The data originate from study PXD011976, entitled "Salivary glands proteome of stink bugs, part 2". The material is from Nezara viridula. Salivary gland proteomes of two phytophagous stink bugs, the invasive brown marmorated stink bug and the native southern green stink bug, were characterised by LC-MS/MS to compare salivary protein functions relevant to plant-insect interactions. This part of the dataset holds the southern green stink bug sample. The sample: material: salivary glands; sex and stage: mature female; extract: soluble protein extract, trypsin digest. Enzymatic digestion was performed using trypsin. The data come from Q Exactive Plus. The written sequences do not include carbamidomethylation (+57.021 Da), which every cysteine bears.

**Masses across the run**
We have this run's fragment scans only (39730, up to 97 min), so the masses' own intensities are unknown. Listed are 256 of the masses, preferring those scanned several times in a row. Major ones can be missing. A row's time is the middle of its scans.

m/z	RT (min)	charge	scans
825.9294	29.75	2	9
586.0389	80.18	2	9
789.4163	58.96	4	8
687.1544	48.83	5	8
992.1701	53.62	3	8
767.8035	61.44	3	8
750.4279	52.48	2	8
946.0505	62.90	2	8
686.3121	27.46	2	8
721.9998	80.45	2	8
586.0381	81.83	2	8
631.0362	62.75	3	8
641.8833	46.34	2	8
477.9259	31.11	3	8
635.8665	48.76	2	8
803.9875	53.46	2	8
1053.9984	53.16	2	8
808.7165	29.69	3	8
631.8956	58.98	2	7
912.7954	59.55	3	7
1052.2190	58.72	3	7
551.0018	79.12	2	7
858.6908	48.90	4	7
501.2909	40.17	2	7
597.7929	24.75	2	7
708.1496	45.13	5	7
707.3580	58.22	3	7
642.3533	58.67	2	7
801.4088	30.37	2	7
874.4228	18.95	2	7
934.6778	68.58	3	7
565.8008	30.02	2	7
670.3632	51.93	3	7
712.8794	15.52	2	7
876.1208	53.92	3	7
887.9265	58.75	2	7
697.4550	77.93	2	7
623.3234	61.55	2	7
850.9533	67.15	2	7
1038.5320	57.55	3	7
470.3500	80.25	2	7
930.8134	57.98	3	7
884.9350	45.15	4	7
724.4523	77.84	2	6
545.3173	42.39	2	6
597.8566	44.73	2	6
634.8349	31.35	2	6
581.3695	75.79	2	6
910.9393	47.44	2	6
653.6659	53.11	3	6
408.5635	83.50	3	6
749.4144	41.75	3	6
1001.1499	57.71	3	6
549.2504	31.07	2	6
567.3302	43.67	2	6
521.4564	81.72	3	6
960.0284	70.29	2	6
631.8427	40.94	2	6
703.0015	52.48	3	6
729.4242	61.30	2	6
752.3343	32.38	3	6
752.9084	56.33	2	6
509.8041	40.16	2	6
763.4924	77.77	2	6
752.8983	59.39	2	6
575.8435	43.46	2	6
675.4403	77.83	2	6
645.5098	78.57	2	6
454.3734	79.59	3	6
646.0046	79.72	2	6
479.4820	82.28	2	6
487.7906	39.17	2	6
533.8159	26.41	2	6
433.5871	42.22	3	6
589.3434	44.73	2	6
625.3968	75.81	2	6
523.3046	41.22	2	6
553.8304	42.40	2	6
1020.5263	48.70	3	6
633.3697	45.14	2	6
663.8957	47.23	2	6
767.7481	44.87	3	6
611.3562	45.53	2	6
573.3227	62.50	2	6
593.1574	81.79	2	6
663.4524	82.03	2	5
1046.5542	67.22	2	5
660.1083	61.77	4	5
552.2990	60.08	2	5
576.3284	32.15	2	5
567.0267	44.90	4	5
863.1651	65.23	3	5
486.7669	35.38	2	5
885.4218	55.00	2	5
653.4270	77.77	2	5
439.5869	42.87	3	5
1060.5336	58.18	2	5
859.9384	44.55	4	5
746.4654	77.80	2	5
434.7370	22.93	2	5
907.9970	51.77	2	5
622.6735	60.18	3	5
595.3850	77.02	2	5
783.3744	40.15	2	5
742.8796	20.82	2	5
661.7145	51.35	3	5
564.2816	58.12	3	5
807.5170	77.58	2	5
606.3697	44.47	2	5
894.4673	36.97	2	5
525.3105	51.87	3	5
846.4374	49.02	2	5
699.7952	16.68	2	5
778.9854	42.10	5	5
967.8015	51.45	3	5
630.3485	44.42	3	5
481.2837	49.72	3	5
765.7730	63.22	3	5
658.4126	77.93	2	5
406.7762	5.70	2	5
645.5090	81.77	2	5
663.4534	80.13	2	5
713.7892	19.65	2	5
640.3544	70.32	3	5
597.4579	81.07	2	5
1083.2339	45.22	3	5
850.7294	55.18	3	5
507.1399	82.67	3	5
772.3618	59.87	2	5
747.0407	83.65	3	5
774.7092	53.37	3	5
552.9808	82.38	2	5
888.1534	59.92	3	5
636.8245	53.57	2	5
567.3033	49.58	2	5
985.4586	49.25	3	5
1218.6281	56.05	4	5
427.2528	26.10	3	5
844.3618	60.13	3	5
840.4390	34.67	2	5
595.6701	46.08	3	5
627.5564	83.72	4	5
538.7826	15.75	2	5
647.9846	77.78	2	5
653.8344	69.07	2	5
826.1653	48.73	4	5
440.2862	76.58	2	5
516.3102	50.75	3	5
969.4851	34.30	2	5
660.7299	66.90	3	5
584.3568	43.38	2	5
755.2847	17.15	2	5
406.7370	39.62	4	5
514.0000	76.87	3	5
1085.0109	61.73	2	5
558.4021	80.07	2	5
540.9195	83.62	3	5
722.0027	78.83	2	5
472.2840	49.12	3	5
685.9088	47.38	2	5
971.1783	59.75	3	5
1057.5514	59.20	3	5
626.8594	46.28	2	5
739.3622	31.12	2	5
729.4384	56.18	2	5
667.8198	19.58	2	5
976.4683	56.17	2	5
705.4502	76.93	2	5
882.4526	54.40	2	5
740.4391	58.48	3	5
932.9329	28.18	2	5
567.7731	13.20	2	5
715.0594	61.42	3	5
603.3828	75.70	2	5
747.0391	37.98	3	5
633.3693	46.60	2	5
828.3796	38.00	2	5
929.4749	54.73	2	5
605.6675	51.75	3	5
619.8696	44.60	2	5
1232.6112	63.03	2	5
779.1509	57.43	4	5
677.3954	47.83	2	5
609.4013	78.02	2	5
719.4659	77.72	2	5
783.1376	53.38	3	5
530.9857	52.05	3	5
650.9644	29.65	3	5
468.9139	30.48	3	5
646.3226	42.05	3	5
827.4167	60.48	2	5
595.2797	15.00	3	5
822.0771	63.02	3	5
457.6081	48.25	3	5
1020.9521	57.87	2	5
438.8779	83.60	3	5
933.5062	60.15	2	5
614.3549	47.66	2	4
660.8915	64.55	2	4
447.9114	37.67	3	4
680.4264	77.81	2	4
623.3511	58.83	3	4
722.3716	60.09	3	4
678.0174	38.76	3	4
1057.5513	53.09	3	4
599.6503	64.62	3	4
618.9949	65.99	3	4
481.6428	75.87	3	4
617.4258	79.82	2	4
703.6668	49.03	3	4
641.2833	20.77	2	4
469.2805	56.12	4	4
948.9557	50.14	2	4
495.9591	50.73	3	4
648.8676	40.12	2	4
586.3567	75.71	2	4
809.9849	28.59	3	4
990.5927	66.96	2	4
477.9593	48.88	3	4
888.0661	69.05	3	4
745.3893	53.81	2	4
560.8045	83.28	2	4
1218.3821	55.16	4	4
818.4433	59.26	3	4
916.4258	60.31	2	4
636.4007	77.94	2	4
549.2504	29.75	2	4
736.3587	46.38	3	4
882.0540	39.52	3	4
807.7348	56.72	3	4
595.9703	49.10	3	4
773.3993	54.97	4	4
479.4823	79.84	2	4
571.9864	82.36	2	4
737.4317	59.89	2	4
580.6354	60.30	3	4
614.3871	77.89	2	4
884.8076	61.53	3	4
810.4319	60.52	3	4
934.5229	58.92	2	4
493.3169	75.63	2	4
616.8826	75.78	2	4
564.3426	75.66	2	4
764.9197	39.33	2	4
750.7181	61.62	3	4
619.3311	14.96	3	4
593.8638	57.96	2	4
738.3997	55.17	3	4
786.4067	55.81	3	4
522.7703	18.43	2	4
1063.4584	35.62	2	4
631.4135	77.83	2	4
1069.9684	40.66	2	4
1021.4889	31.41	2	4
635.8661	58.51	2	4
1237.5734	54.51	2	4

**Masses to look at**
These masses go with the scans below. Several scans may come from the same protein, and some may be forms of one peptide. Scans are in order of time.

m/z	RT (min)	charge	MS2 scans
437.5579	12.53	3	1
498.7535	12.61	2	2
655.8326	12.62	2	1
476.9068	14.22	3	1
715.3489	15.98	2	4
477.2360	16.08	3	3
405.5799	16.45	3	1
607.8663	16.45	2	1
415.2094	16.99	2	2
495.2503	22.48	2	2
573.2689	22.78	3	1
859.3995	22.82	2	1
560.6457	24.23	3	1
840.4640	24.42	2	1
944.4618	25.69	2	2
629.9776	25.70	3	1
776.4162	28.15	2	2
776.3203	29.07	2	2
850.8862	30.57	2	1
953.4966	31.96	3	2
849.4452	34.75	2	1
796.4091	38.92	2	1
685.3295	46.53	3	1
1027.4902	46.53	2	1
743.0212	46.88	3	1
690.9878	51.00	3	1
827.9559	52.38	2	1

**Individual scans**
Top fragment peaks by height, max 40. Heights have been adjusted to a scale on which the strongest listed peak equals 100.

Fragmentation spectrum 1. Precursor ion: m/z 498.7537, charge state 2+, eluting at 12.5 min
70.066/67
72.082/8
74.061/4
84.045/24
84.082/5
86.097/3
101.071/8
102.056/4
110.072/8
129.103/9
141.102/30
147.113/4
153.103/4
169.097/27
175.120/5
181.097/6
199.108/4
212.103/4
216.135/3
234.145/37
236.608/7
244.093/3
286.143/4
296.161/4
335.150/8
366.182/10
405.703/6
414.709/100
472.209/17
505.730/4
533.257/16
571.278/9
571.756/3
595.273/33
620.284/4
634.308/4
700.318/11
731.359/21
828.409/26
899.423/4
Candidates:
1. PAPPTPSDSK - near certain, 99%
From: Uncharacterized protein (NEZAVI_LOCUS7924, A0A9P0MPK7)
Labelled peaks: 414.71 [y8++], 70.07 [immonium P], 234.15 [y2], 595.27 [internal-PPTPSD], 141.10 [a2], 169.10 [b2], 828.41 [y8], 731.36 [y7], 533.26 [y5], 366.18 [y7++], 129.10 [y1-H2O], 181.10 [internal-PT-H2O], 405.70 [y8-H2O++], 84.08 [immonium K-NH3], 74.06 [immonium T], 296.16 [internal-PPT], 199.11 [internal-PT], 147.11 [y1], 634.31 [y6], 216.14 [y2-H2O]

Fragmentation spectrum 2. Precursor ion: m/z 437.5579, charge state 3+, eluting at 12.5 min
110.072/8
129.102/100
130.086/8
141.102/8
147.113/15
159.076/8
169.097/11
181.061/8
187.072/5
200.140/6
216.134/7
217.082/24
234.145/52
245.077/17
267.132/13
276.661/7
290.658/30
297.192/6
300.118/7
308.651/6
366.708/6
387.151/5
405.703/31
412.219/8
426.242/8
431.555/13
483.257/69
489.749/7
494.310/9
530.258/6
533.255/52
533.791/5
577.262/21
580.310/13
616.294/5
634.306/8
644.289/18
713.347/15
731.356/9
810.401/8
Compared with scan 1, the neutral mass is about 314.16 Da heavier. The peaks in common include scan 1's y1, y2, y5, y6 and y7. Shifted by that mass: that scan's b2 to 483.26 (b5 here).
Candidates:
1. DAKPAPPTPSDSK - near certain, 99%
From: Uncharacterized protein (NEZAVI_LOCUS7924, A0A9P0MPK7)
Labelled peaks: 129.10 [y1-H2O], 483.26 [b5], 234.15 [y2], 533.26 [y5], 405.70 [y8-H2O++], 290.66 [b6++], 713.35 [y7-H2O], 147.11 [y1], 431.56 [precursor-H2O+++], 580.31 [b6], 267.13 [y5++], 169.10 [internal-PA], 731.36 [y7], 130.09 [y1-NH3], 412.22 [b4], 159.08 [a2], 141.10 [internal-PA-CO], 634.31 [y6], 810.40 [y8-H2O], 489.75 [y10-H2O++], 300.12 [internal-PSD], 216.13 [y2-H2O], 308.65 [y6-H2O++], 297.19 [internal-AKP], 200.14 [internal-AK], 530.26 [b11-H2O++], 616.29 [y6-H2O], 387.15 [internal-PSDS], 187.07 [b2]

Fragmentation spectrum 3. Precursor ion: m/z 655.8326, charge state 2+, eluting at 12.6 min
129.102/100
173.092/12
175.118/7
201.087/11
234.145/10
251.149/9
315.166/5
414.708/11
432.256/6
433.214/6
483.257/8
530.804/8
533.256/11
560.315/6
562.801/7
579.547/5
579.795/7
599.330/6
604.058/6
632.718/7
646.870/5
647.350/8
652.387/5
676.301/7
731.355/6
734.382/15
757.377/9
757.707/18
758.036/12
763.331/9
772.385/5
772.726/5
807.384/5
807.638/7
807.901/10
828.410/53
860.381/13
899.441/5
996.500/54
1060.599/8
Same neutral mass as scan 2, at another charge and at about the same time. Recurring here: that scan's b5, y2, y5 and y7.
Candidates:
1. DAKPAPPTPSDSK - near certain, 99%
From: Uncharacterized protein (NEZAVI_LOCUS7924, A0A9P0MPK7)
Labelled peaks: 129.10 [y1-H2O], 996.50 [y10], 828.41 [y8], 533.26 [y5], 414.71 [y8++], 234.15 [y2], 483.26 [b5], 562.80 [y11++], 731.36 [y7], 899.44 [y9], 315.17 [b3]

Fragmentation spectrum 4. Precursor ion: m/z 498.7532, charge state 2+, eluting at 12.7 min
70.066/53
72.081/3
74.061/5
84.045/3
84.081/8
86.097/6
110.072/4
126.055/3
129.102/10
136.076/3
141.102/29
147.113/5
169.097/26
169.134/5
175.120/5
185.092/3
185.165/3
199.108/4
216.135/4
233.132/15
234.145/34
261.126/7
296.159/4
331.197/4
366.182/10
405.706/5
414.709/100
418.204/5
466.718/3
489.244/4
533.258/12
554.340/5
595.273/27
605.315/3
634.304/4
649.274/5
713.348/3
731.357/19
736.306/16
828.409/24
Same precursor as scan 1 and at about the same time. Recurring here: that scan's y1, y2, y5, y6, y7, y7++, y8 and y8++.
Candidates:
1. PAPPTPSDSK - near certain, 99%
From: Uncharacterized protein (NEZAVI_LOCUS7924, A0A9P0MPK7)
Labelled peaks: 414.71 [y8++], 70.07 [immonium P], 234.15 [y2], 141.10 [a2], 595.27 [internal-PPTPSD], 169.10 [b2], 828.41 [y8], 731.36 [y7], 533.26 [y5], 129.10 [y1-H2O], 366.18 [y7++], 84.08 [immonium K-NH3], 147.11 [y1], 74.06 [immonium T], 405.71 [y8-H2O++], 199.11 [internal-PT], 634.30 [y6], 216.14 [y2-H2O], 296.16 [internal-PPT], 185.09 [internal-PS], 713.35 [y7-H2O]

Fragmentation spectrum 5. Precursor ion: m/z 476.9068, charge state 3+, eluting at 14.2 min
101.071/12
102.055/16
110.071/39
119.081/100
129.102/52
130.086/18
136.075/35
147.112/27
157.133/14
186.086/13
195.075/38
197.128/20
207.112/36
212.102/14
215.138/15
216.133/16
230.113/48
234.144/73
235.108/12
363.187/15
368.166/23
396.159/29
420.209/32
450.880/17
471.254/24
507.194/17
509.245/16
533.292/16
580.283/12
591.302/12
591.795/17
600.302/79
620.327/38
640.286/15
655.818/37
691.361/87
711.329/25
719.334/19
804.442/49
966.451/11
Candidates:
1. TQSNGHIASLGESK - near certain, 99%
From: Uncharacterized protein (NEZAVI_LOCUS7924, A0A9P0MPK7)
Labelled peaks: 691.36 [y7], 600.30 [y12++], 234.14 [y2], 129.10 [y1-H2O], 804.44 [y8], 230.11 [b2], 110.07 [immonium H], 620.33 [y6], 655.82 [y13-NH3++], 420.21 [y4], 396.16 [internal-SNGH], 147.11 [y1], 471.25 [y9++], 130.09 [y1-NH3], 591.80 [y12-NH3++], 102.06 [immonium E], 216.13 [y2-H2O], 533.29 [y5], 363.19 [y3], 212.10 [b2-H2O], 101.07 [immonium Q], 591.30 [y12-H2O++]

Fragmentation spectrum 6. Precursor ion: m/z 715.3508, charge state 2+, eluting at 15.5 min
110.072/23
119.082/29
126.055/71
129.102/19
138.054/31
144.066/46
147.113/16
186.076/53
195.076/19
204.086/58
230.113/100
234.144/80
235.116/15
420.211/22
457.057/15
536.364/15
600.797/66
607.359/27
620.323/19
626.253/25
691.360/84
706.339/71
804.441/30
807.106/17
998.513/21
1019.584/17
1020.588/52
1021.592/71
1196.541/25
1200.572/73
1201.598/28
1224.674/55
Compared with scan 5, the neutral mass is about 0.99 Da heavier. Shared peaks include that scan's b2, y1, y2, y4, y6, y7 and y8. Shifted by that mass, divided by the ion's charge: scan 5's y12++ to 600.80.
Candidates:
1. TQSN[Deamidated]GHIASLGESK - very likely, 95%
From: Uncharacterized protein (NEZAVI_LOCUS7924, A0A9P0MPK7)
Labelled peaks: 230.11 [b2], 691.36 [y7], 234.14 [y2], 1200.57 [y12], 706.34 [precursor-H2O++], 600.80 [y12++], 804.44 [y8], 1196.54 [b12], 626.25 [b6], 110.07 [immonium H], 420.21 [y4], 998.51 [y10], 620.32 [y6], 129.10 [y1-H2O], 147.11 [y1]

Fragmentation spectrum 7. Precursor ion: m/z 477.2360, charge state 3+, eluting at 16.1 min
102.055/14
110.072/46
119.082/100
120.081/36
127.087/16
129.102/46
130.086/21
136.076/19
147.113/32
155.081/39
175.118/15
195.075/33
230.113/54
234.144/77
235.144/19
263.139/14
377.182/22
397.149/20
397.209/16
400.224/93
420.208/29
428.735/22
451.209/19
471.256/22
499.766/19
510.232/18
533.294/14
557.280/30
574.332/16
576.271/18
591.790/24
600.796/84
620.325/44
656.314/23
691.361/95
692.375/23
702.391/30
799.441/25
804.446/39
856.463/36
The same neutral mass as scan 6, in a different charge state. Recurring here: that scan's b2, y1, y2, y4, y6, y7, y8 and y12++.
Candidates:
1. TQSN[Deamidated]GHIASLGESK - near certain, 99%
From: Uncharacterized protein (NEZAVI_LOCUS7924, A0A9P0MPK7)
Labelled peaks: 691.36 [y7], 600.80 [y12++], 234.14 [y2], 230.11 [b2], 110.07 [immonium H], 129.10 [y1-H2O], 620.33 [y6], 804.45 [y8], 147.11 [y1], 557.28 [y11++], 420.21 [y4], 591.79 [y12-H2O++], 656.31 [y13-NH3++], 471.26 [y9++], 130.09 [y1-NH3], 397.15 [internal-SN[Deamidated]GH], 499.77 [y10++], 102.06 [immonium E], 533.29 [y5]

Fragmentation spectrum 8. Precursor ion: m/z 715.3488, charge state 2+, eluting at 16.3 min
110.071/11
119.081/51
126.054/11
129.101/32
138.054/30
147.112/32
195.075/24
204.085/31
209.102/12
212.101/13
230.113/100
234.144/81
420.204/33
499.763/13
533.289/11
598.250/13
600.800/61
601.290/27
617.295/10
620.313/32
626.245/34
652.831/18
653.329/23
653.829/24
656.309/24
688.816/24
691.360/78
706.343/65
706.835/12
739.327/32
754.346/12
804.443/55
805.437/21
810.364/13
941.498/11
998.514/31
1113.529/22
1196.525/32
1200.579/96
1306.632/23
Same neutral mass as scan 7, in a different charge state and at about the same time. Recurring here: scan 7's y2, y4, y5, y6, y7, y8, y10++ and y12++.
Candidates:
1. TQSN[Deamidated]GHIASLGESK - near certain, 99%
From: Uncharacterized protein (NEZAVI_LOCUS7924, A0A9P0MPK7)
Labelled peaks: 230.11 [b2], 1200.58 [y12], 234.14 [y2], 691.36 [y7], 706.34 [precursor-H2O++], 600.80 [y12++], 804.44 [y8], 626.25 [b6], 420.20 [y4], 620.31 [y6], 739.33 [b7], 129.10 [y1-H2O], 1196.53 [b12], 147.11 [y1], 998.51 [y10], 656.31 [y13-NH3++], 1113.53 [y11], 810.36 [b8], 212.10 [b2-H2O], 499.76 [y10++], 598.25 [a6], 706.84 [precursor-NH3++], 941.50 [y9], 533.29 [y5], 110.07 [immonium H]

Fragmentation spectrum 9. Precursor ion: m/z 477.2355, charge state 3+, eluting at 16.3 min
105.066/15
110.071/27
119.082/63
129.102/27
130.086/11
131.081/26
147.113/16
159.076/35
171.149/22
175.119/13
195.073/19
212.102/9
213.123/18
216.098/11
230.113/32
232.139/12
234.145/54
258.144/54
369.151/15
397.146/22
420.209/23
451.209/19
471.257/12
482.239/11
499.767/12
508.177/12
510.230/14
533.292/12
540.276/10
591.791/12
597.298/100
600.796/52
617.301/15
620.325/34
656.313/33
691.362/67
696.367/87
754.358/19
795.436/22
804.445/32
Same precursor as scan 7 and at about the same time. The peaks in common include scan 7's y4, y5, y6, y7, y8, y9++, y10++ and y12++.
Candidates:
1. TQSN[Deamidated]GHIASLGESK - near certain, 98%
From: Uncharacterized protein (NEZAVI_LOCUS7924, A0A9P0MPK7)
Labelled peaks: 691.36 [y7], 234.15 [y2], 258.14 [y5-H2O++], 600.80 [y12++], 159.08 [internal-AS], 620.33 [y6], 656.31 [y13-NH3++], 230.11 [b2], 804.45 [y8], 110.07 [immonium H], 129.10 [y1-H2O], 131.08 [internal-AS-CO], 420.21 [y4], 397.15 [internal-SN[Deamidated]GH], 147.11 [y1], 591.79 [y12-H2O++], 499.77 [y10++], 533.29 [y5], 471.26 [y9++], 216.10 [internal-QS], 130.09 [y1-NH3], 212.10 [b2-H2O]

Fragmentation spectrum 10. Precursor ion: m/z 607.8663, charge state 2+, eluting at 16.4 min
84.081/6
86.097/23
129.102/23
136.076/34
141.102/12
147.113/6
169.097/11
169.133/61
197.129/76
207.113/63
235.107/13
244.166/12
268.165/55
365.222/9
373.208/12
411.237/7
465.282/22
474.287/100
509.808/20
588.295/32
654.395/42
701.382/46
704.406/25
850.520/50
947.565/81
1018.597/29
Candidates:
1. PVAPPVPQGKPK - near certain, 99%
From: Uncharacterized protein (NEZAVI_LOCUS7924, A0A9P0MPK7)
Labelled peaks: 474.29 [y9++], 947.57 [y9], 197.13 [b2], 169.13 [a2], 268.17 [b3], 850.52 [y8], 654.40 [y6], 1018.60 [y10], 129.10 [y1-H2O], 509.81 [y10++], 141.10 [internal-AP-CO], 244.17 [y2], 169.10 [internal-AP], 365.22 [b4], 411.24 [internal-PQGK], 147.11 [y1], 84.08 [immonium K-NH3]

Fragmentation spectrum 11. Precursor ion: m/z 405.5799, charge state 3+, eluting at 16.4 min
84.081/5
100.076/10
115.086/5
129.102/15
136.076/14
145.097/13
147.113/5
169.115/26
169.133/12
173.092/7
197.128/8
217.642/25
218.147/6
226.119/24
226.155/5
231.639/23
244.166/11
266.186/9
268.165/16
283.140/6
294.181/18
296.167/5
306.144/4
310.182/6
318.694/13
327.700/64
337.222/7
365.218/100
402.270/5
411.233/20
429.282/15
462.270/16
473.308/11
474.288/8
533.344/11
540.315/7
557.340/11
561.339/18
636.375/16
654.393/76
Same neutral mass as scan 10, at another charge and at about the same time. Recurring here: scan 10's b2, b3, b4, y1, y2, y6 and y9++.
Candidates:
1. PVAPPVPQGKPK - near certain, 99%
From: Uncharacterized protein (NEZAVI_LOCUS7924, A0A9P0MPK7)
Labelled peaks: 365.22 [b4], 654.39 [y6], 327.70 [y6++], 226.12 [internal-PQ], 411.23 [internal-PQGK], 294.18 [internal-PPV], 561.34 [b6], 268.17 [b3], 462.27 [b5], 429.28 [y4], 129.10 [y1-H2O], 169.13 [a2], 244.17 [y2], 557.34 [y5], 533.34 [a6], 474.29 [y9++], 197.13 [b2], 337.22 [a4], 540.32 [y5-NH3], 283.14 [internal-PQG], 84.08 [immonium K-NH3], 147.11 [y1], 226.16 [y2-H2O]

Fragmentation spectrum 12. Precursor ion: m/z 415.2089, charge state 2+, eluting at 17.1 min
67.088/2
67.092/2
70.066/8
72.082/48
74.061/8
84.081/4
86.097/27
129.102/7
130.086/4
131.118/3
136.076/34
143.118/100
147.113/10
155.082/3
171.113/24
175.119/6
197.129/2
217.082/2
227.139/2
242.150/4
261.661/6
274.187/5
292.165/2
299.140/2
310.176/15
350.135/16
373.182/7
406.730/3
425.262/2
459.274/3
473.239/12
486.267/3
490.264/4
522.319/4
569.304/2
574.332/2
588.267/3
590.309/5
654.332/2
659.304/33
Candidates:
1. AVADYYK - near certain, 99%
From: V-type proton ATPase subunit (NEZAVI_LOCUS6693, A0A9P0MN21)
Labelled peaks: 143.12 [a2], 72.08 [immonium V], 136.08 [immonium Y], 659.30 [y5], 171.11 [b2], 350.14 [internal-ADY], 310.18 [y2], 473.24 [y3], 147.11 [y1], 129.10 [y1-H2O], 242.15 [b3], 130.09 [y1-NH3], 84.08 [immonium K-NH3], 588.27 [y4], 292.17 [y2-H2O]

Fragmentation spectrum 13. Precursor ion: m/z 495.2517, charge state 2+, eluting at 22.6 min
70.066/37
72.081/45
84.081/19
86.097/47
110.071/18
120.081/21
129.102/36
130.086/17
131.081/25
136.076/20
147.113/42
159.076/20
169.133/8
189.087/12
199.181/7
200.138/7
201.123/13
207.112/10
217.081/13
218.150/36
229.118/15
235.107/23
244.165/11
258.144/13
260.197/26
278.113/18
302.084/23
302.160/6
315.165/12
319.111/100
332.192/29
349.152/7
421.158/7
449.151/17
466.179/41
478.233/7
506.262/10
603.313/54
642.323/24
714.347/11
Candidates:
1. SAVEPPFDK - near certain, 99%
From: Uncharacterized protein (NEZAVI_LOCUS7924, A0A9P0MPK7)
Labelled peaks: 603.31 [y5], 72.08 [immonium V], 147.11 [y1], 70.07 [immonium P], 129.10 [y1-H2O], 131.08 [a2], 120.08 [immonium F], 159.08 [b2], 84.08 [immonium K-NH3], 130.09 [y1-NH3], 258.14 [b3], 714.35 [y6-H2O], 506.26 [y4], 302.16 [y5++]

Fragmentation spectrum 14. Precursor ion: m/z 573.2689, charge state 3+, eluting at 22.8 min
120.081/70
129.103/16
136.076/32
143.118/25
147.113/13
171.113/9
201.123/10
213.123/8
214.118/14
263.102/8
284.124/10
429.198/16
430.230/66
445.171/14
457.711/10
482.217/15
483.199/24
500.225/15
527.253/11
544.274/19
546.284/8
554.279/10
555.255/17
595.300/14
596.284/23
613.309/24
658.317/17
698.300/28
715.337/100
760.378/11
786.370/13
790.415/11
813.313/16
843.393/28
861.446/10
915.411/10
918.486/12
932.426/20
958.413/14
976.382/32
Candidates:
1. QYHALFDGAGNNPGEK - near certain, 99%
From: V-type proton ATPase subunit (NEZAVI_LOCUS6693, A0A9P0MN21)
Labelled peaks: 715.34 [y7], 120.08 [immonium F], 430.23 [y4], 136.08 [immonium Y], 843.39 [y9], 483.20 [b4-NH3], 613.31 [b5], 596.28 [b5-NH3], 932.43 [b8], 544.27 [y5], 658.32 [y6], 129.10 [y1-H2O], 429.20 [b7-H2O++], 482.22 [b4-H2O], 500.23 [b4], 595.30 [b5-H2O], 147.11 [y1], 786.37 [y8], 760.38 [b6], 284.12 [internal-PGE], 457.71 [b8-H2O++], 263.10 [internal-FD]

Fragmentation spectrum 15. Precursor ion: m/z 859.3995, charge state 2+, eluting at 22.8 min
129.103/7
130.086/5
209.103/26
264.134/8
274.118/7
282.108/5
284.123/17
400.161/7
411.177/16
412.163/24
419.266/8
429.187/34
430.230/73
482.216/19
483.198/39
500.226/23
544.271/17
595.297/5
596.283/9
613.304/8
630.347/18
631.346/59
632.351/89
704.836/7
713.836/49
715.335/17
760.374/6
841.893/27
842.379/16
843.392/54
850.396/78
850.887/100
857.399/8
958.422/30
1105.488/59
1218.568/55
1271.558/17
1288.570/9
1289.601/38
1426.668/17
Same neutral mass as scan 14, at another charge and at about the same time. Shared peaks include scan 14's b4, b5, b6, y4, y5, y7 and y9.
Candidates:
1. QYHALFDGAGNNPGEK - near certain, 99%
From: V-type proton ATPase subunit (NEZAVI_LOCUS6693, A0A9P0MN21)
Labelled peaks: 850.89 [precursor-NH3++], 850.40 [precursor-H2O++], 430.23 [y4], 1105.49 [y11], 1218.57 [y12], 843.39 [y9], 713.84 [y14++], 483.20 [b4-NH3], 1289.60 [y13], 429.19 [b3], 958.42 [y10], 209.10 [internal-HA], 412.16 [b3-NH3], 500.23 [b4], 482.22 [b4-H2O], 284.12 [internal-PGE], 715.34 [y7], 1426.67 [y14], 544.27 [y5], 411.18 [b3-H2O], 596.28 [b5-NH3], 1288.57 [b12], 264.13 [a2], 857.40 [b7-H2O], 613.30 [b5], 704.84 [y14-H2O++], 274.12 [b2-H2O], 129.10 [y1-H2O], 760.37 [b6], 595.30 [b5-H2O], 130.09 [y1-NH3]

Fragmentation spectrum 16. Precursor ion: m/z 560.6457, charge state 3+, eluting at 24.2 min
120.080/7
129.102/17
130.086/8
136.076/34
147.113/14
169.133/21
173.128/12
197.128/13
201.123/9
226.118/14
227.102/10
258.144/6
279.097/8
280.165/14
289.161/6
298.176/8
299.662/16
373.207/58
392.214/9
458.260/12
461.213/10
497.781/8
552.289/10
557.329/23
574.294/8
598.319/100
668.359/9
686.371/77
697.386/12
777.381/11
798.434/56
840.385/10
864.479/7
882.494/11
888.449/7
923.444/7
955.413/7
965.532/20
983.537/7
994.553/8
Candidates:
1. KETVVEPVTVPQPEK - near certain, 99%
From: Uncharacterized protein (NEZAVI_LOCUS7924, A0A9P0MPK7)
Labelled peaks: 598.32 [y5], 686.37 [b6], 373.21 [y3], 798.43 [y7], 557.33 [b5], 169.13 [internal-PV-CO], 965.53 [b9-H2O], 129.10 [y1-H2O], 299.66 [y5++], 147.11 [y1], 226.12 [internal-PQ], 280.17 [internal-PVT-H2O], 197.13 [internal-PV], 697.39 [y6], 173.13 [internal-TV-CO], 458.26 [b4], 882.49 [b8], 227.10 [internal-EP], 668.36 [b6-H2O], 201.12 [internal-TV], 392.21 [b7++], 497.78 [y9++], 298.18 [internal-PVT], 994.55 [y9], 130.09 [y1-NH3], 983.54 [b9], 864.48 [b8-H2O], 258.14 [b2]

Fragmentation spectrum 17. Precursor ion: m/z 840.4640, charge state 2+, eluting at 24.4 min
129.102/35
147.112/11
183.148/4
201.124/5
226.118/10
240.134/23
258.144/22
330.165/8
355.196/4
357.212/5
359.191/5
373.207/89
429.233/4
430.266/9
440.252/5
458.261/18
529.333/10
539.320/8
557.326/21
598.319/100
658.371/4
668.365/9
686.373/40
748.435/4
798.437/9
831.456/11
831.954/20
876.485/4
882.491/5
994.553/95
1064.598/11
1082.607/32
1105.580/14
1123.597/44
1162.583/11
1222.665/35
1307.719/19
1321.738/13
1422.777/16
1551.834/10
The same neutral mass as scan 16, at another charge and at about the same time. Recurring here: scan 16's b5, b6, b8, y1, y3, y5, y7 and y9.
Candidates:
1. KETVVEPVTVPQPEK - near certain, 99%
From: Uncharacterized protein (NEZAVI_LOCUS7924, A0A9P0MPK7)
Labelled peaks: 598.32 [y5], 994.55 [y9], 373.21 [y3], 1123.60 [y10], 686.37 [b6], 1222.67 [y11], 129.10 [y1-H2O], 1082.61 [b10], 240.13 [b2-H2O], 258.14 [b2], 557.33 [b5], 831.95 [precursor-NH3++], 1307.72 [b12], 458.26 [b4], 1422.78 [y13], 1105.58 [y10-H2O], 1321.74 [y12], 1064.60 [b10-H2O], 147.11 [y1], 831.46 [precursor-H2O++], 529.33 [a5], 226.12 [internal-PQ], 1551.83 [y14], 668.37 [b6-H2O], 798.44 [y7], 430.27 [a4], 330.17 [internal-ETV], 539.32 [b5-H2O], 359.19 [b3], 882.49 [b8], 201.12 [internal-TV], 440.25 [b4-H2O], 658.37 [a6], 355.20 [y3-H2O], 429.23 [internal-ETVV]

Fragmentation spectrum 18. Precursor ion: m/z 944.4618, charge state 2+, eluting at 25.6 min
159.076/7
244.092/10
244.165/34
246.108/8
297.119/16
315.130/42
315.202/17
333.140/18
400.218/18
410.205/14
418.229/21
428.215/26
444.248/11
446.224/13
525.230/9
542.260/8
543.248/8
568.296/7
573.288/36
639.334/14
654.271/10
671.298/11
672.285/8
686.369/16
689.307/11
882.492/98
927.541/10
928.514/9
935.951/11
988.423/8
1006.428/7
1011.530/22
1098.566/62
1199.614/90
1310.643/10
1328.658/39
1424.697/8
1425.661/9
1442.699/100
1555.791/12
Candidates:
1. TGSSINETSEPVIEEAPK - near certain, 99%
From: Uncharacterized protein (NEZAVI_LOCUS7924, A0A9P0MPK7)
Labelled peaks: 1442.70 [y13], 882.49 [y8], 1199.61 [y11], 1098.57 [y10], 315.13 [b4-H2O], 1328.66 [y12], 573.29 [y5], 244.17 [y2], 428.22 [b5-H2O], 1011.53 [y9], 418.23 [a5], 333.14 [b4], 315.20 [y3], 686.37 [y6], 639.33 [internal-PVIEEA], 446.22 [b5], 1555.79 [y14], 444.25 [y4], 671.30 [b7-H2O], 689.31 [b7], 935.95 [precursor-NH3++], 244.09 [internal-NE], 1310.64 [y12-H2O], 1425.66 [y13-NH3], 988.42 [b10-H2O], 672.29 [b7-NH3], 542.26 [b6-H2O], 1424.70 [y13-H2O], 246.11 [b3], 568.30 [internal-PVIEE], 159.08 [b2], 1006.43 [b10]

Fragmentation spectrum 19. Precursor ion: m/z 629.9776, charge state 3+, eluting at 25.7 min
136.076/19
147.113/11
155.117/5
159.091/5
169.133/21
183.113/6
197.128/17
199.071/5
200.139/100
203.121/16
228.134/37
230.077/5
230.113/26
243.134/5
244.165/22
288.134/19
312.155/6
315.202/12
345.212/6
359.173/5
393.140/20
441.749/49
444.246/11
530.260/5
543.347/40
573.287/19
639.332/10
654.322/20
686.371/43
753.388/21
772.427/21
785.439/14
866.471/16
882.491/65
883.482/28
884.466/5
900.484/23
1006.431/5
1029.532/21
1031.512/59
The same neutral mass as scan 18, at another charge and at about the same time. The peaks in common include scan 18's b10, y2, y3, y4, y5, y6 and y8.
Candidates:
1. TGSSINETSEPVIEEAPK - very likely, 90%
From: Uncharacterized protein (NEZAVI_LOCUS7924, A0A9P0MPK7)
Labelled peaks: 882.49 [y8], 441.75 [y8++], 686.37 [y6], 244.17 [y2], 573.29 [y5], 785.44 [y7], 315.20 [y3], 444.25 [y4], 147.11 [y1], 639.33 [internal-PVIEEA], 1006.43 [b10]

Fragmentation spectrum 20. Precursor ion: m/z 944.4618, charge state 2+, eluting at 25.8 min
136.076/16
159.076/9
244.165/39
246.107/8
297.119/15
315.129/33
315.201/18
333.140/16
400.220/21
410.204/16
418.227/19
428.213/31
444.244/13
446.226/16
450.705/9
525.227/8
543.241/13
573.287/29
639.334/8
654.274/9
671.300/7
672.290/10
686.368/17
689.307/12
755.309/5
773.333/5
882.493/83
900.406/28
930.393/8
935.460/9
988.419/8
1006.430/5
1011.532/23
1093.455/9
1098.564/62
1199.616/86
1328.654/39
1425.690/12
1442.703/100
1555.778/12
Same precursor as scan 18 and at about the same time. Recurring here: that scan's y6, y8, y9, y10, y11, y12, y13 and y14.
Candidates:
1. TGSSINETSEPVIEEAPK - near certain, 99%
From: Uncharacterized protein (NEZAVI_LOCUS7924, A0A9P0MPK7)
Labelled peaks: 1442.70 [y13], 1199.62 [y11], 882.49 [y8], 1098.56 [y10], 1328.65 [y12], 244.17 [y2], 315.13 [b4-H2O], 428.21 [b5-H2O], 573.29 [y5], 1011.53 [y9], 418.23 [a5], 315.20 [y3], 686.37 [y6], 333.14 [b4], 446.23 [b5], 444.24 [y4], 543.24 [b6-NH3], 689.31 [b7], 1555.78 [y14], 672.29 [b7-NH3], 159.08 [b2], 935.46 [precursor-H2O++], 639.33 [internal-PVIEEA], 988.42 [b10-H2O], 246.11 [b3], 671.30 [b7-H2O], 1006.43 [b10], 773.33 [b8-NH3]

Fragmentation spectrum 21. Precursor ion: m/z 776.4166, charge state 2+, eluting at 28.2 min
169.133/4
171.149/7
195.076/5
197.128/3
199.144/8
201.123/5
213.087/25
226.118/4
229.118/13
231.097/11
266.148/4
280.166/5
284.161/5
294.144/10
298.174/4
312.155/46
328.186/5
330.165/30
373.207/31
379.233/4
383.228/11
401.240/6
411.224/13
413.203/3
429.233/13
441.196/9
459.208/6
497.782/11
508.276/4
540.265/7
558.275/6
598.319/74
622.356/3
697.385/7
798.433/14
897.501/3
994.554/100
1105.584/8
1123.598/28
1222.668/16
Against scan 17, this peptide measures about 128.09 Da lighter. Recurring here: scan 17's y3, y5, y7, y9, y10 and y11. Moved by the same mass: that scan's b3 to 231.10 (b2 here), b4 to 330.17 (b3 here), b5 to 429.23 (b4 here), b6 to 558.28 (b5 here).
Candidates:
1. ETVVEPVTVPQPEK - near certain, 99%
From: Uncharacterized protein (NEZAVI_LOCUS7924, A0A9P0MPK7)
Labelled peaks: 994.55 [y9], 598.32 [y5], 312.16 [b3-H2O], 373.21 [y3], 330.17 [b3], 1123.60 [y10], 213.09 [b2-H2O], 1222.67 [y11], 798.43 [y7], 411.22 [b4-H2O], 429.23 [b4], 229.12 [internal-VE], 231.10 [b2], 497.78 [y9++], 199.14 [internal-VV], 1105.58 [y10-H2O], 540.27 [b5-H2O], 697.39 [y6], 171.15 [internal-VV-CO], 401.24 [a4], 558.28 [b5], 201.12 [internal-TV], 280.17 [internal-PVT-H2O], 328.19 [internal-VVE], 226.12 [internal-PQ], 298.17 [internal-PVT], 169.13 [internal-PV-CO], 197.13 [internal-PV], 622.36 [internal-PVTVPQ], 897.50 [y8]

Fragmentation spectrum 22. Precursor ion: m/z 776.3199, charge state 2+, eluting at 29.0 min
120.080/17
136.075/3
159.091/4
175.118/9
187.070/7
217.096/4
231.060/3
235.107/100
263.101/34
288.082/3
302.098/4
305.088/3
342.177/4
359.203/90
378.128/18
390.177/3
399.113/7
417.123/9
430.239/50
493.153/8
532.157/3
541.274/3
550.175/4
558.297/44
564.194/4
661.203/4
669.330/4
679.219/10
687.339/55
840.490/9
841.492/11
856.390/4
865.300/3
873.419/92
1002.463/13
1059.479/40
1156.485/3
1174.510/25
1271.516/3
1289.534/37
Candidates:
1. DFDDGEWEQAPSR - near certain, 99%
From: Uncharacterized protein (NEZAVI_LOCUS7924, A0A9P0MPK7)
Labelled peaks: 235.11 [a2], 873.42 [y7], 359.20 [y3], 687.34 [y6], 430.24 [y4], 558.30 [y5], 1059.48 [y9], 1289.53 [y11], 263.10 [b2], 1174.51 [y10], 378.13 [b3], 120.08 [immonium F], 1002.46 [y8], 679.22 [b6], 417.12 [internal-DDGE], 175.12 [y1], 493.15 [b4], 187.07 [internal-GE], 661.20 [b6-H2O], 550.18 [b5], 669.33 [y6-H2O], 302.10 [internal-DGE], 856.39 [y7-NH3], 342.18 [y3-NH3], 159.09 [immonium W], 231.06 [internal-DD], 541.27 [y5-NH3], 1271.52 [y11-H2O], 865.30 [b7], 288.08 [internal-DDG]

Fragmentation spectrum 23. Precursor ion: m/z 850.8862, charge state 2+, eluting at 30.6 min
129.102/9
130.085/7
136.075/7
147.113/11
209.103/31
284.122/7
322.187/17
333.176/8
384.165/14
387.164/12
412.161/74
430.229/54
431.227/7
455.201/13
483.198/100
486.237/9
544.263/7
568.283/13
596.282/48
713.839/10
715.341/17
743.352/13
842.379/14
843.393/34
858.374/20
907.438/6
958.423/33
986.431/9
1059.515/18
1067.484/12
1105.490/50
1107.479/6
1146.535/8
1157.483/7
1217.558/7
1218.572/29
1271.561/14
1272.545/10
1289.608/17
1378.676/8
Compared with scan 15, the neutral mass is about 17.03 Da lighter. Shared peaks include that scan's y4, y7, y9, y10, y11, y12, y13 and y14++. Shifted by that mass: scan 15's b3 to 412.16, b4 to 483.20, b5 to 596.28, b6 to 743.35.
Candidates:
1. [Gln->pyro-Glu]-QYHALFDGAGNNPGEK - near certain, 99%
From: V-type proton ATPase subunit (NEZAVI_LOCUS6693, A0A9P0MN21)
Labelled peaks: 483.20 [b4], 412.16 [b3], 430.23 [y4], 1105.49 [y11], 596.28 [b5], 843.39 [y9], 958.42 [y10], 209.10 [internal-HA], 1218.57 [y12], 858.37 [b7], 1289.61 [y13], 715.34 [y7], 322.19 [internal-HAL], 842.38 [precursor-NH3++], 384.17 [a3], 568.28 [a5], 455.20 [a4], 743.35 [b6], 147.11 [y1], 713.84 [y14++], 129.10 [y1-H2O], 986.43 [b9], 333.18 [y3], 136.08 [immonium Y], 130.09 [y1-NH3], 284.12 [internal-PGE]

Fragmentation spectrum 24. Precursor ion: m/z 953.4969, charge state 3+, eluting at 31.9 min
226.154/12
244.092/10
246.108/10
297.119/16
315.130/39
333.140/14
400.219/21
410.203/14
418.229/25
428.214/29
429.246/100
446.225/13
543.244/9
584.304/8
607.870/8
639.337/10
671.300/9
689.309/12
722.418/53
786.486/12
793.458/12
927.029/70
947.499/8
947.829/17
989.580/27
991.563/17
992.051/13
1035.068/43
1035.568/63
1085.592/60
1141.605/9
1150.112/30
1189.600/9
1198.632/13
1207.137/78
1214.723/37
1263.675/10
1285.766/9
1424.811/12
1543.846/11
Relative to scan 19, the neutral mass is about 970.56 Da heavier. Moved by the same mass, divided by the ion's charge: that scan's y2 to 1214.72 (y12 here), y3 to 1285.77 (y13 here), y5 to 1543.85 (y15 here), y8++ to 927.03 (y18++ here).
Candidates:
1. TGSSINETSEPVIEEAPKPVAPPVPQGK - near certain, 99%
From: Uncharacterized protein (NEZAVI_LOCUS7924, A0A9P0MPK7)
Labelled peaks: 429.25 [y4], 1207.14 [y23++], 927.03 [y18++], 1035.57 [y20++ M+1], 1085.59 [y21++], 722.42 [y7], 1035.07 [y20++], 315.13 [b4-H2O], 1214.72 [y12], 1150.11 [y22++], 428.21 [b5-H2O], 989.58 [y10], 418.23 [a5], 947.83 [precursor-NH3+++], 333.14 [b4], 1198.63 [y23-NH3++], 446.23 [b5], 793.46 [y8], 226.15 [internal-PK], 689.31 [b7], 1543.85 [y15], 1263.68 [y24++], 639.34 [internal-PVIEEA], 244.09 [internal-NE], 246.11 [b3], 1285.77 [y13], 671.30 [b7-H2O], 543.24 [b6-NH3], 1141.61 [y22-NH3++], 947.50 [precursor-H2O+++], 607.87 [y12++]

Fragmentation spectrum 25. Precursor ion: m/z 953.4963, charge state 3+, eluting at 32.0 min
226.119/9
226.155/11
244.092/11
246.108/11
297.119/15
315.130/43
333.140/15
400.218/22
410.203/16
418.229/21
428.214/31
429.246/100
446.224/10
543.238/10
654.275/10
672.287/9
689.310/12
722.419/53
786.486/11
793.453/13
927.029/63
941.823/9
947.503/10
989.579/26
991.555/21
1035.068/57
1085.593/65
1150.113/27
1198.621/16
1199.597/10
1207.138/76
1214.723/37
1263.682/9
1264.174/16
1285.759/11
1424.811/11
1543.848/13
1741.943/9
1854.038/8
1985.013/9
The same precursor as scan 24 and at about the same time. Shared peaks include that scan's y13, y15, y18++, y20++, y21++, y22++, y23++ and y24++.
Candidates:
1. TGSSINETSEPVIEEAPKPVAPPVPQGK - near certain, 99%
From: Uncharacterized protein (NEZAVI_LOCUS7924, A0A9P0MPK7)
Labelled peaks: 429.25 [y4], 1207.14 [y23++], 1085.59 [y21++], 927.03 [y18++], 1035.07 [y20++], 722.42 [y7], 315.13 [b4-H2O], 1214.72 [y12], 428.21 [b5-H2O], 1150.11 [y22++], 989.58 [y10], 418.23 [a5], 991.56 [y19++], 1264.17 [y24++ M+1], 1198.62 [y23-NH3++], 333.14 [b4], 1543.85 [y15], 793.45 [y8], 689.31 [b7], 226.16 [internal-PK], 1285.76 [y13], 244.09 [internal-NE], 246.11 [b3], 446.22 [b5], 947.50 [precursor-H2O+++], 543.24 [b6-NH3], 672.29 [b7-NH3], 226.12 [internal-PQ], 1263.68 [y24++]

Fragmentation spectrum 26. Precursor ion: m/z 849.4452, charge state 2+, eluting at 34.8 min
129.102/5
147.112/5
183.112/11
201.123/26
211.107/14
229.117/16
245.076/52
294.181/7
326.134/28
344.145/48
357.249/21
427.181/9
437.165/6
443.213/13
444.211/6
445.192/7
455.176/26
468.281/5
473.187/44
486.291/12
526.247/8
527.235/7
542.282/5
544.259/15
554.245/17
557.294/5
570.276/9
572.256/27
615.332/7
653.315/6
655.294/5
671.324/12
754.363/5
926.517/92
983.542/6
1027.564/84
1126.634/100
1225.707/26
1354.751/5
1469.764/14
Candidates:
1. EVDEVVTPTIEEPIK - near certain, 99%
From: Uncharacterized protein (NEZAVI_LOCUS7924, A0A9P0MPK7)
Labelled peaks: 1126.63 [y10], 926.52 [y8], 1027.56 [y9], 245.08 [internal-DE], 344.15 [b3], 473.19 [b4], 326.13 [b3-H2O], 572.26 [b5], 201.12 [a2], 1225.71 [y11], 455.18 [b4-H2O], 357.25 [y3], 554.25 [b5-H2O], 229.12 [b2], 544.26 [a5], 1469.76 [y13], 211.11 [b2-H2O], 443.21 [internal-VDEV], 671.32 [b6], 486.29 [y4], 570.28 [internal-PTIEE], 615.33 [y5], 445.19 [a4], 653.32 [b6-H2O], 1354.75 [y12], 147.11 [y1], 754.36 [b7-H2O], 129.10 [y1-H2O], 468.28 [y4-H2O]

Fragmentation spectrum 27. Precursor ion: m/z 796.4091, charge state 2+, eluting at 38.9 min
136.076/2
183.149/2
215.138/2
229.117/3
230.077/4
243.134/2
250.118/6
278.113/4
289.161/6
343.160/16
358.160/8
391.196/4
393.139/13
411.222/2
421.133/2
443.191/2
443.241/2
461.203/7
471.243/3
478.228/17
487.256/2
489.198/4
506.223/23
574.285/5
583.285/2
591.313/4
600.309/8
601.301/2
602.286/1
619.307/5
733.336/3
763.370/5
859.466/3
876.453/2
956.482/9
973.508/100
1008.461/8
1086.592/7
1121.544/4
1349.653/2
Candidates:
1. IDNYIPIYPVDRN - near certain, 99%
From: V-type proton ATPase subunit (NEZAVI_LOCUS6693, A0A9P0MN21)
Labelled peaks: 973.51 [y8], 506.22 [b4], 478.23 [a4], 343.16 [b3], 393.14 [internal-DNY], 956.48 [y8-NH3], 600.31 [y5], 1086.59 [y9], 250.12 [internal-NY-CO], 289.16 [y2], 763.37 [y6], 619.31 [b5], 278.11 [internal-NY], 591.31 [a5], 489.20 [b4-NH3], 391.20 [internal-NYI], 230.08 [internal-DN], 229.12 [b2], 487.26 [y8++], 136.08 [immonium Y], 583.29 [y5-NH3], 601.30 [b5-H2O], 876.45 [y7], 602.29 [b5-NH3]
Likely also present: IEDIIFQADEVDGK (2+), giving 243.13 [b2], 358.16 [b3], 471.24 [b4], 733.34 [y7], 1008.46 [y9], 1121.54 [y10], 1349.65 [y12]

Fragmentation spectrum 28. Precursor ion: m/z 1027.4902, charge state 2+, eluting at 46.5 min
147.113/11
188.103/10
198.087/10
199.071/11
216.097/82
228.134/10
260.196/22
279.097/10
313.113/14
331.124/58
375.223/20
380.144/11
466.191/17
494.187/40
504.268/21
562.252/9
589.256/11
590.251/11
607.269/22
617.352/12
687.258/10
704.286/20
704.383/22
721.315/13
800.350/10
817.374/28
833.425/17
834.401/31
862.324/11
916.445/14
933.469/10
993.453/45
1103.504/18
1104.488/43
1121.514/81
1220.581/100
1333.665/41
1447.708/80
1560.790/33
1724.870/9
Candidates:
1. NTDYLNLVQCESLEDLK - near certain, 99%
From: V-type proton ATPase subunit (NEZAVI_LOCUS6693, A0A9P0MN21)
Labelled peaks: 1220.58 [y10], 216.10 [b2], 1121.51 [y9], 1447.71 [y12], 331.12 [b3], 993.45 [y8], 1104.49 [y9-NH3], 1333.67 [y11], 494.19 [b4], 1560.79 [y13], 834.40 [b7], 817.37 [b7-NH3], 607.27 [b5], 704.38 [y6], 260.20 [y2], 504.27 [y4], 704.29 [b6-NH3], 375.22 [y3], 1103.50 [y9-H2O], 466.19 [a4], 833.43 [y7], 916.45 [b8-NH3], 313.11 [b3-H2O], 721.32 [b6], 617.35 [y5], 589.26 [b5-H2O], 199.07 [b2-NH3], 380.14 [internal-TDY], 147.11 [y1], 228.13 [internal-LN], 188.10 [a2], 279.10 [internal-DY], 933.47 [b8], 198.09 [b2-H2O]

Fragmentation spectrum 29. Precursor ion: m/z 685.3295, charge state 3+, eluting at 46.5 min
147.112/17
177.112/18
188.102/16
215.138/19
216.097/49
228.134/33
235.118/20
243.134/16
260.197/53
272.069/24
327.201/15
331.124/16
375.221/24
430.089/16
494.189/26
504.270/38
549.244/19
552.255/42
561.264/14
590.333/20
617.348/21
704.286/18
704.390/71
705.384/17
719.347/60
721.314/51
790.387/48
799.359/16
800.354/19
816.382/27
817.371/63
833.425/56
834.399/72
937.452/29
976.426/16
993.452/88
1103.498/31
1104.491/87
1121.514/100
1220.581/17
The same neutral mass as scan 28, at another charge and at about the same time. Recurring here: that scan's y3, y4, y5, y6, y7, y8, y9 and y10.
Candidates:
1. NTDYLNLVQCESLEDLK - near certain, 99%
From: V-type proton ATPase subunit (NEZAVI_LOCUS6693, A0A9P0MN21)
Labelled peaks: 1121.51 [y9], 993.45 [y8], 1104.49 [y9-NH3], 834.40 [b7], 704.39 [y6], 817.37 [b7-NH3], 833.43 [y7], 260.20 [y2], 721.31 [b6], 216.10 [b2], 552.26 [y9-H2O++], 504.27 [y4], 228.13 [internal-LN], 1103.50 [y9-H2O], 816.38 [b7-H2O], 494.19 [b4], 375.22 [y3], 617.35 [y5], 215.14 [internal-LE-CO], 704.29 [b6-NH3], 1220.58 [y10], 147.11 [y1], 331.12 [b3], 188.10 [a2], 243.13 [internal-LE], 976.43 [y8-NH3], 327.20 [internal-NLV], 561.26 [y9++]

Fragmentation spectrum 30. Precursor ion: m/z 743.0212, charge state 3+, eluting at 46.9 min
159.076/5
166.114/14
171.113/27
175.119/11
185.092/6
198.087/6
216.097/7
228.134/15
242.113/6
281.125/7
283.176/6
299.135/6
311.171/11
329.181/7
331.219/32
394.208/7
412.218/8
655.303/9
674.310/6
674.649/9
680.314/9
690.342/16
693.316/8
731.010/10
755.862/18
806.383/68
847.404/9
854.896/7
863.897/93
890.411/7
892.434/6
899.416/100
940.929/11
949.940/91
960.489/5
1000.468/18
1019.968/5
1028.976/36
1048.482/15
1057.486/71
Candidates:
1. LGGTTADTMCEILAFEADRR - near certain, 99%
From: V-type proton ATPase subunit (NEZAVI_LOCUS6693, A0A9P0MN21)
Labelled peaks: 899.42 [y15++], 863.90 [y14++], 949.94 [y16++], 1057.49 [y19++], 806.38 [y13++], 1028.98 [y18++], 331.22 [y2], 171.11 [b2], 755.86 [y12++], 1000.47 [y17++], 690.34 [y11++], 1048.48 [y19-H2O++], 228.13 [b3], 166.11 [y2++], 175.12 [y1], 311.17 [b4-H2O], 940.93 [y16-H2O++], 847.40 [y7-NH3], 412.22 [b5-H2O], 329.18 [b4], 890.41 [y15-H2O++], 854.90 [y14-H2O++], 216.10 [internal-GGT], 198.09 [internal-GGT-H2O], 1019.97 [y18-H2O++], 159.08 [internal-GT], 960.49 [y8-NH3]

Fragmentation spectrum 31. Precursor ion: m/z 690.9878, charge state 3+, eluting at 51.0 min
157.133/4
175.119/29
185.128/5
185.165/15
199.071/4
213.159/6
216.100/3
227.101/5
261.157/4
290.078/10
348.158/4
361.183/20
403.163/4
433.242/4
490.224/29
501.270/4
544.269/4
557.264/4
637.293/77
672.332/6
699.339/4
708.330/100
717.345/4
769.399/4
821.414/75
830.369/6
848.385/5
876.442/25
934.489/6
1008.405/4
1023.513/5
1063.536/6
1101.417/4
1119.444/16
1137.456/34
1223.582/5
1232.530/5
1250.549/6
Candidates:
1. LGGTTADTMCEILAFEADR - near certain, 99%
From: V-type proton ATPase subunit (NEZAVI_LOCUS6693, A0A9P0MN21)
Labelled peaks: 708.33 [y6], 637.29 [y5], 821.41 [y7], 1137.46 [b11], 175.12 [y1], 490.22 [y4], 361.18 [y3], 1119.44 [b11-H2O], 290.08 [internal-CE], 1250.55 [b12], 1063.54 [y9], 934.49 [y8], 830.37 [b9-H2O], 1232.53 [b12-H2O], 1223.58 [y10], 848.39 [b9], 185.13 [internal-LA], 717.35 [b8], 1008.41 [b10], 699.34 [b8-H2O], 501.27 [b6], 157.13 [internal-LA-CO], 403.16 [internal-CEI], 216.10 [internal-GGT]

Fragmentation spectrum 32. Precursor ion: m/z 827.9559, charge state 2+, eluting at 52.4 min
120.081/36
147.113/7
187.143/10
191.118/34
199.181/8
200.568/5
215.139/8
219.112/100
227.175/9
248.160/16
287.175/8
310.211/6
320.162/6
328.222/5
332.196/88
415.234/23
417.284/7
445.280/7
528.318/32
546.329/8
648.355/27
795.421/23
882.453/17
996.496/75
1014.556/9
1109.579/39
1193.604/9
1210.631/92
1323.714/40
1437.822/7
Candidates:
1. AFIITINSFGTELTK - near certain, 99%
From: V-type proton ATPase subunit (NEZAVI_LOCUS6693, A0A9P0MN21)
Labelled peaks: 219.11 [b2], 1210.63 [y11], 332.20 [b3], 996.50 [y9], 1323.71 [y12], 1109.58 [y10], 120.08 [immonium F], 191.12 [a2], 528.32 [b5-H2O], 648.36 [y6], 795.42 [y7], 882.45 [y8], 248.16 [y2], 187.14 [internal-IT-CO], 227.18 [internal-II], 1193.60 [y11-NH3], 215.14 [internal-IT], 546.33 [b5], 199.18 [internal-II-CO], 417.28 [a4], 147.11 [y1], 445.28 [b4], 310.21 [internal-IIT-H2O], 328.22 [internal-IIT]

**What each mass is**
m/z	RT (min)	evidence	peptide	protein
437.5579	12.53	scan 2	DAKPAPPTPSDSK	Uncharacterized protein (A0A9P0MPK7)
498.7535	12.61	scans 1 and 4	PAPPTPSDSK	Uncharacterized protein (A0A9P0MPK7)
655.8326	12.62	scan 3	DAKPAPPTPSDSK	Uncharacterized protein (A0A9P0MPK7)
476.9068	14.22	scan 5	TQSNGHIASLGESK	Uncharacterized protein (A0A9P0MPK7)
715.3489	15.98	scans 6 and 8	TQSN[Deamidated]GHIASLGESK	Uncharacterized protein (A0A9P0MPK7)
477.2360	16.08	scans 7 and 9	TQSN[Deamidated]GHIASLGESK	Uncharacterized protein (A0A9P0MPK7)
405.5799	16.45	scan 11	PVAPPVPQGKPK	Uncharacterized protein (A0A9P0MPK7)
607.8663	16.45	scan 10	PVAPPVPQGKPK	Uncharacterized protein (A0A9P0MPK7)
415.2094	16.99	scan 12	AVADYYK	V-type proton ATPase subunit (A0A9P0MN21)
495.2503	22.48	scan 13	SAVEPPFDK	Uncharacterized protein (A0A9P0MPK7)
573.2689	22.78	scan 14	QYHALFDGAGNNPGEK	V-type proton ATPase subunit (A0A9P0MN21)
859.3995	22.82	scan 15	QYHALFDGAGNNPGEK	V-type proton ATPase subunit (A0A9P0MN21)
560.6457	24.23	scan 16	KETVVEPVTVPQPEK	Uncharacterized protein (A0A9P0MPK7)
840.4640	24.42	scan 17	KETVVEPVTVPQPEK	Uncharacterized protein (A0A9P0MPK7)
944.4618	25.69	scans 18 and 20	TGSSINETSEPVIEEAPK	Uncharacterized protein (A0A9P0MPK7)
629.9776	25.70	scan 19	TGSSINETSEPVIEEAPK	Uncharacterized protein (A0A9P0MPK7)
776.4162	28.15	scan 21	ETVVEPVTVPQPEK	Uncharacterized protein (A0A9P0MPK7)
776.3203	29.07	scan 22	DFDDGEWEQAPSR	Uncharacterized protein (A0A9P0MPK7)
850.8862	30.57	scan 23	[Gln->pyro-Glu]-QYHALFDGAGNNPGEK	V-type proton ATPase subunit (A0A9P0MN21)
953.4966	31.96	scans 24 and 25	TGSSINETSEPVIEEAPKPVAPPVPQGK	Uncharacterized protein (A0A9P0MPK7)
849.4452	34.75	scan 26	EVDEVVTPTIEEPIK	Uncharacterized protein (A0A9P0MPK7)
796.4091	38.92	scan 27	IDNYIPIYPVDRN	V-type proton ATPase subunit (A0A9P0MN21)
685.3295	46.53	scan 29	NTDYLNLVQCESLEDLK	V-type proton ATPase subunit (A0A9P0MN21)
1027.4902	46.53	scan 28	NTDYLNLVQCESLEDLK	V-type proton ATPase subunit (A0A9P0MN21)
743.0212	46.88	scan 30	LGGTTADTMCEILAFEADRR	V-type proton ATPase subunit (A0A9P0MN21)
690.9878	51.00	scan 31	LGGTTADTMCEILAFEADR	V-type proton ATPase subunit (A0A9P0MN21)
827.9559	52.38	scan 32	AFIITINSFGTELTK	V-type proton ATPase subunit (A0A9P0MN21)

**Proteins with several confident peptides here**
- Scans 1, 2, 3, 4, 5, 6, 7, 8, 9, 10, 11, 13, 16, 17, 18, 19, 20, 21, 22, 24, 25 and 26: 11 peptides of Uncharacterized protein (NEZAVI_LOCUS7924, A0A9P0MPK7). These scans cover residues 37-45, 67-80, 113-125, 150-162, 194-208 and 249-293 of its 329 residues.
- Scans 12, 14, 15, 23, 27, 28, 29, 30, 31 and 32: 7 peptides of V-type proton ATPase subunit (NEZAVI_LOCUS6693, A0A9P0MN21). These scans cover residues 27-43, 197-231, 263-285 and 341-353 of its 353 residues.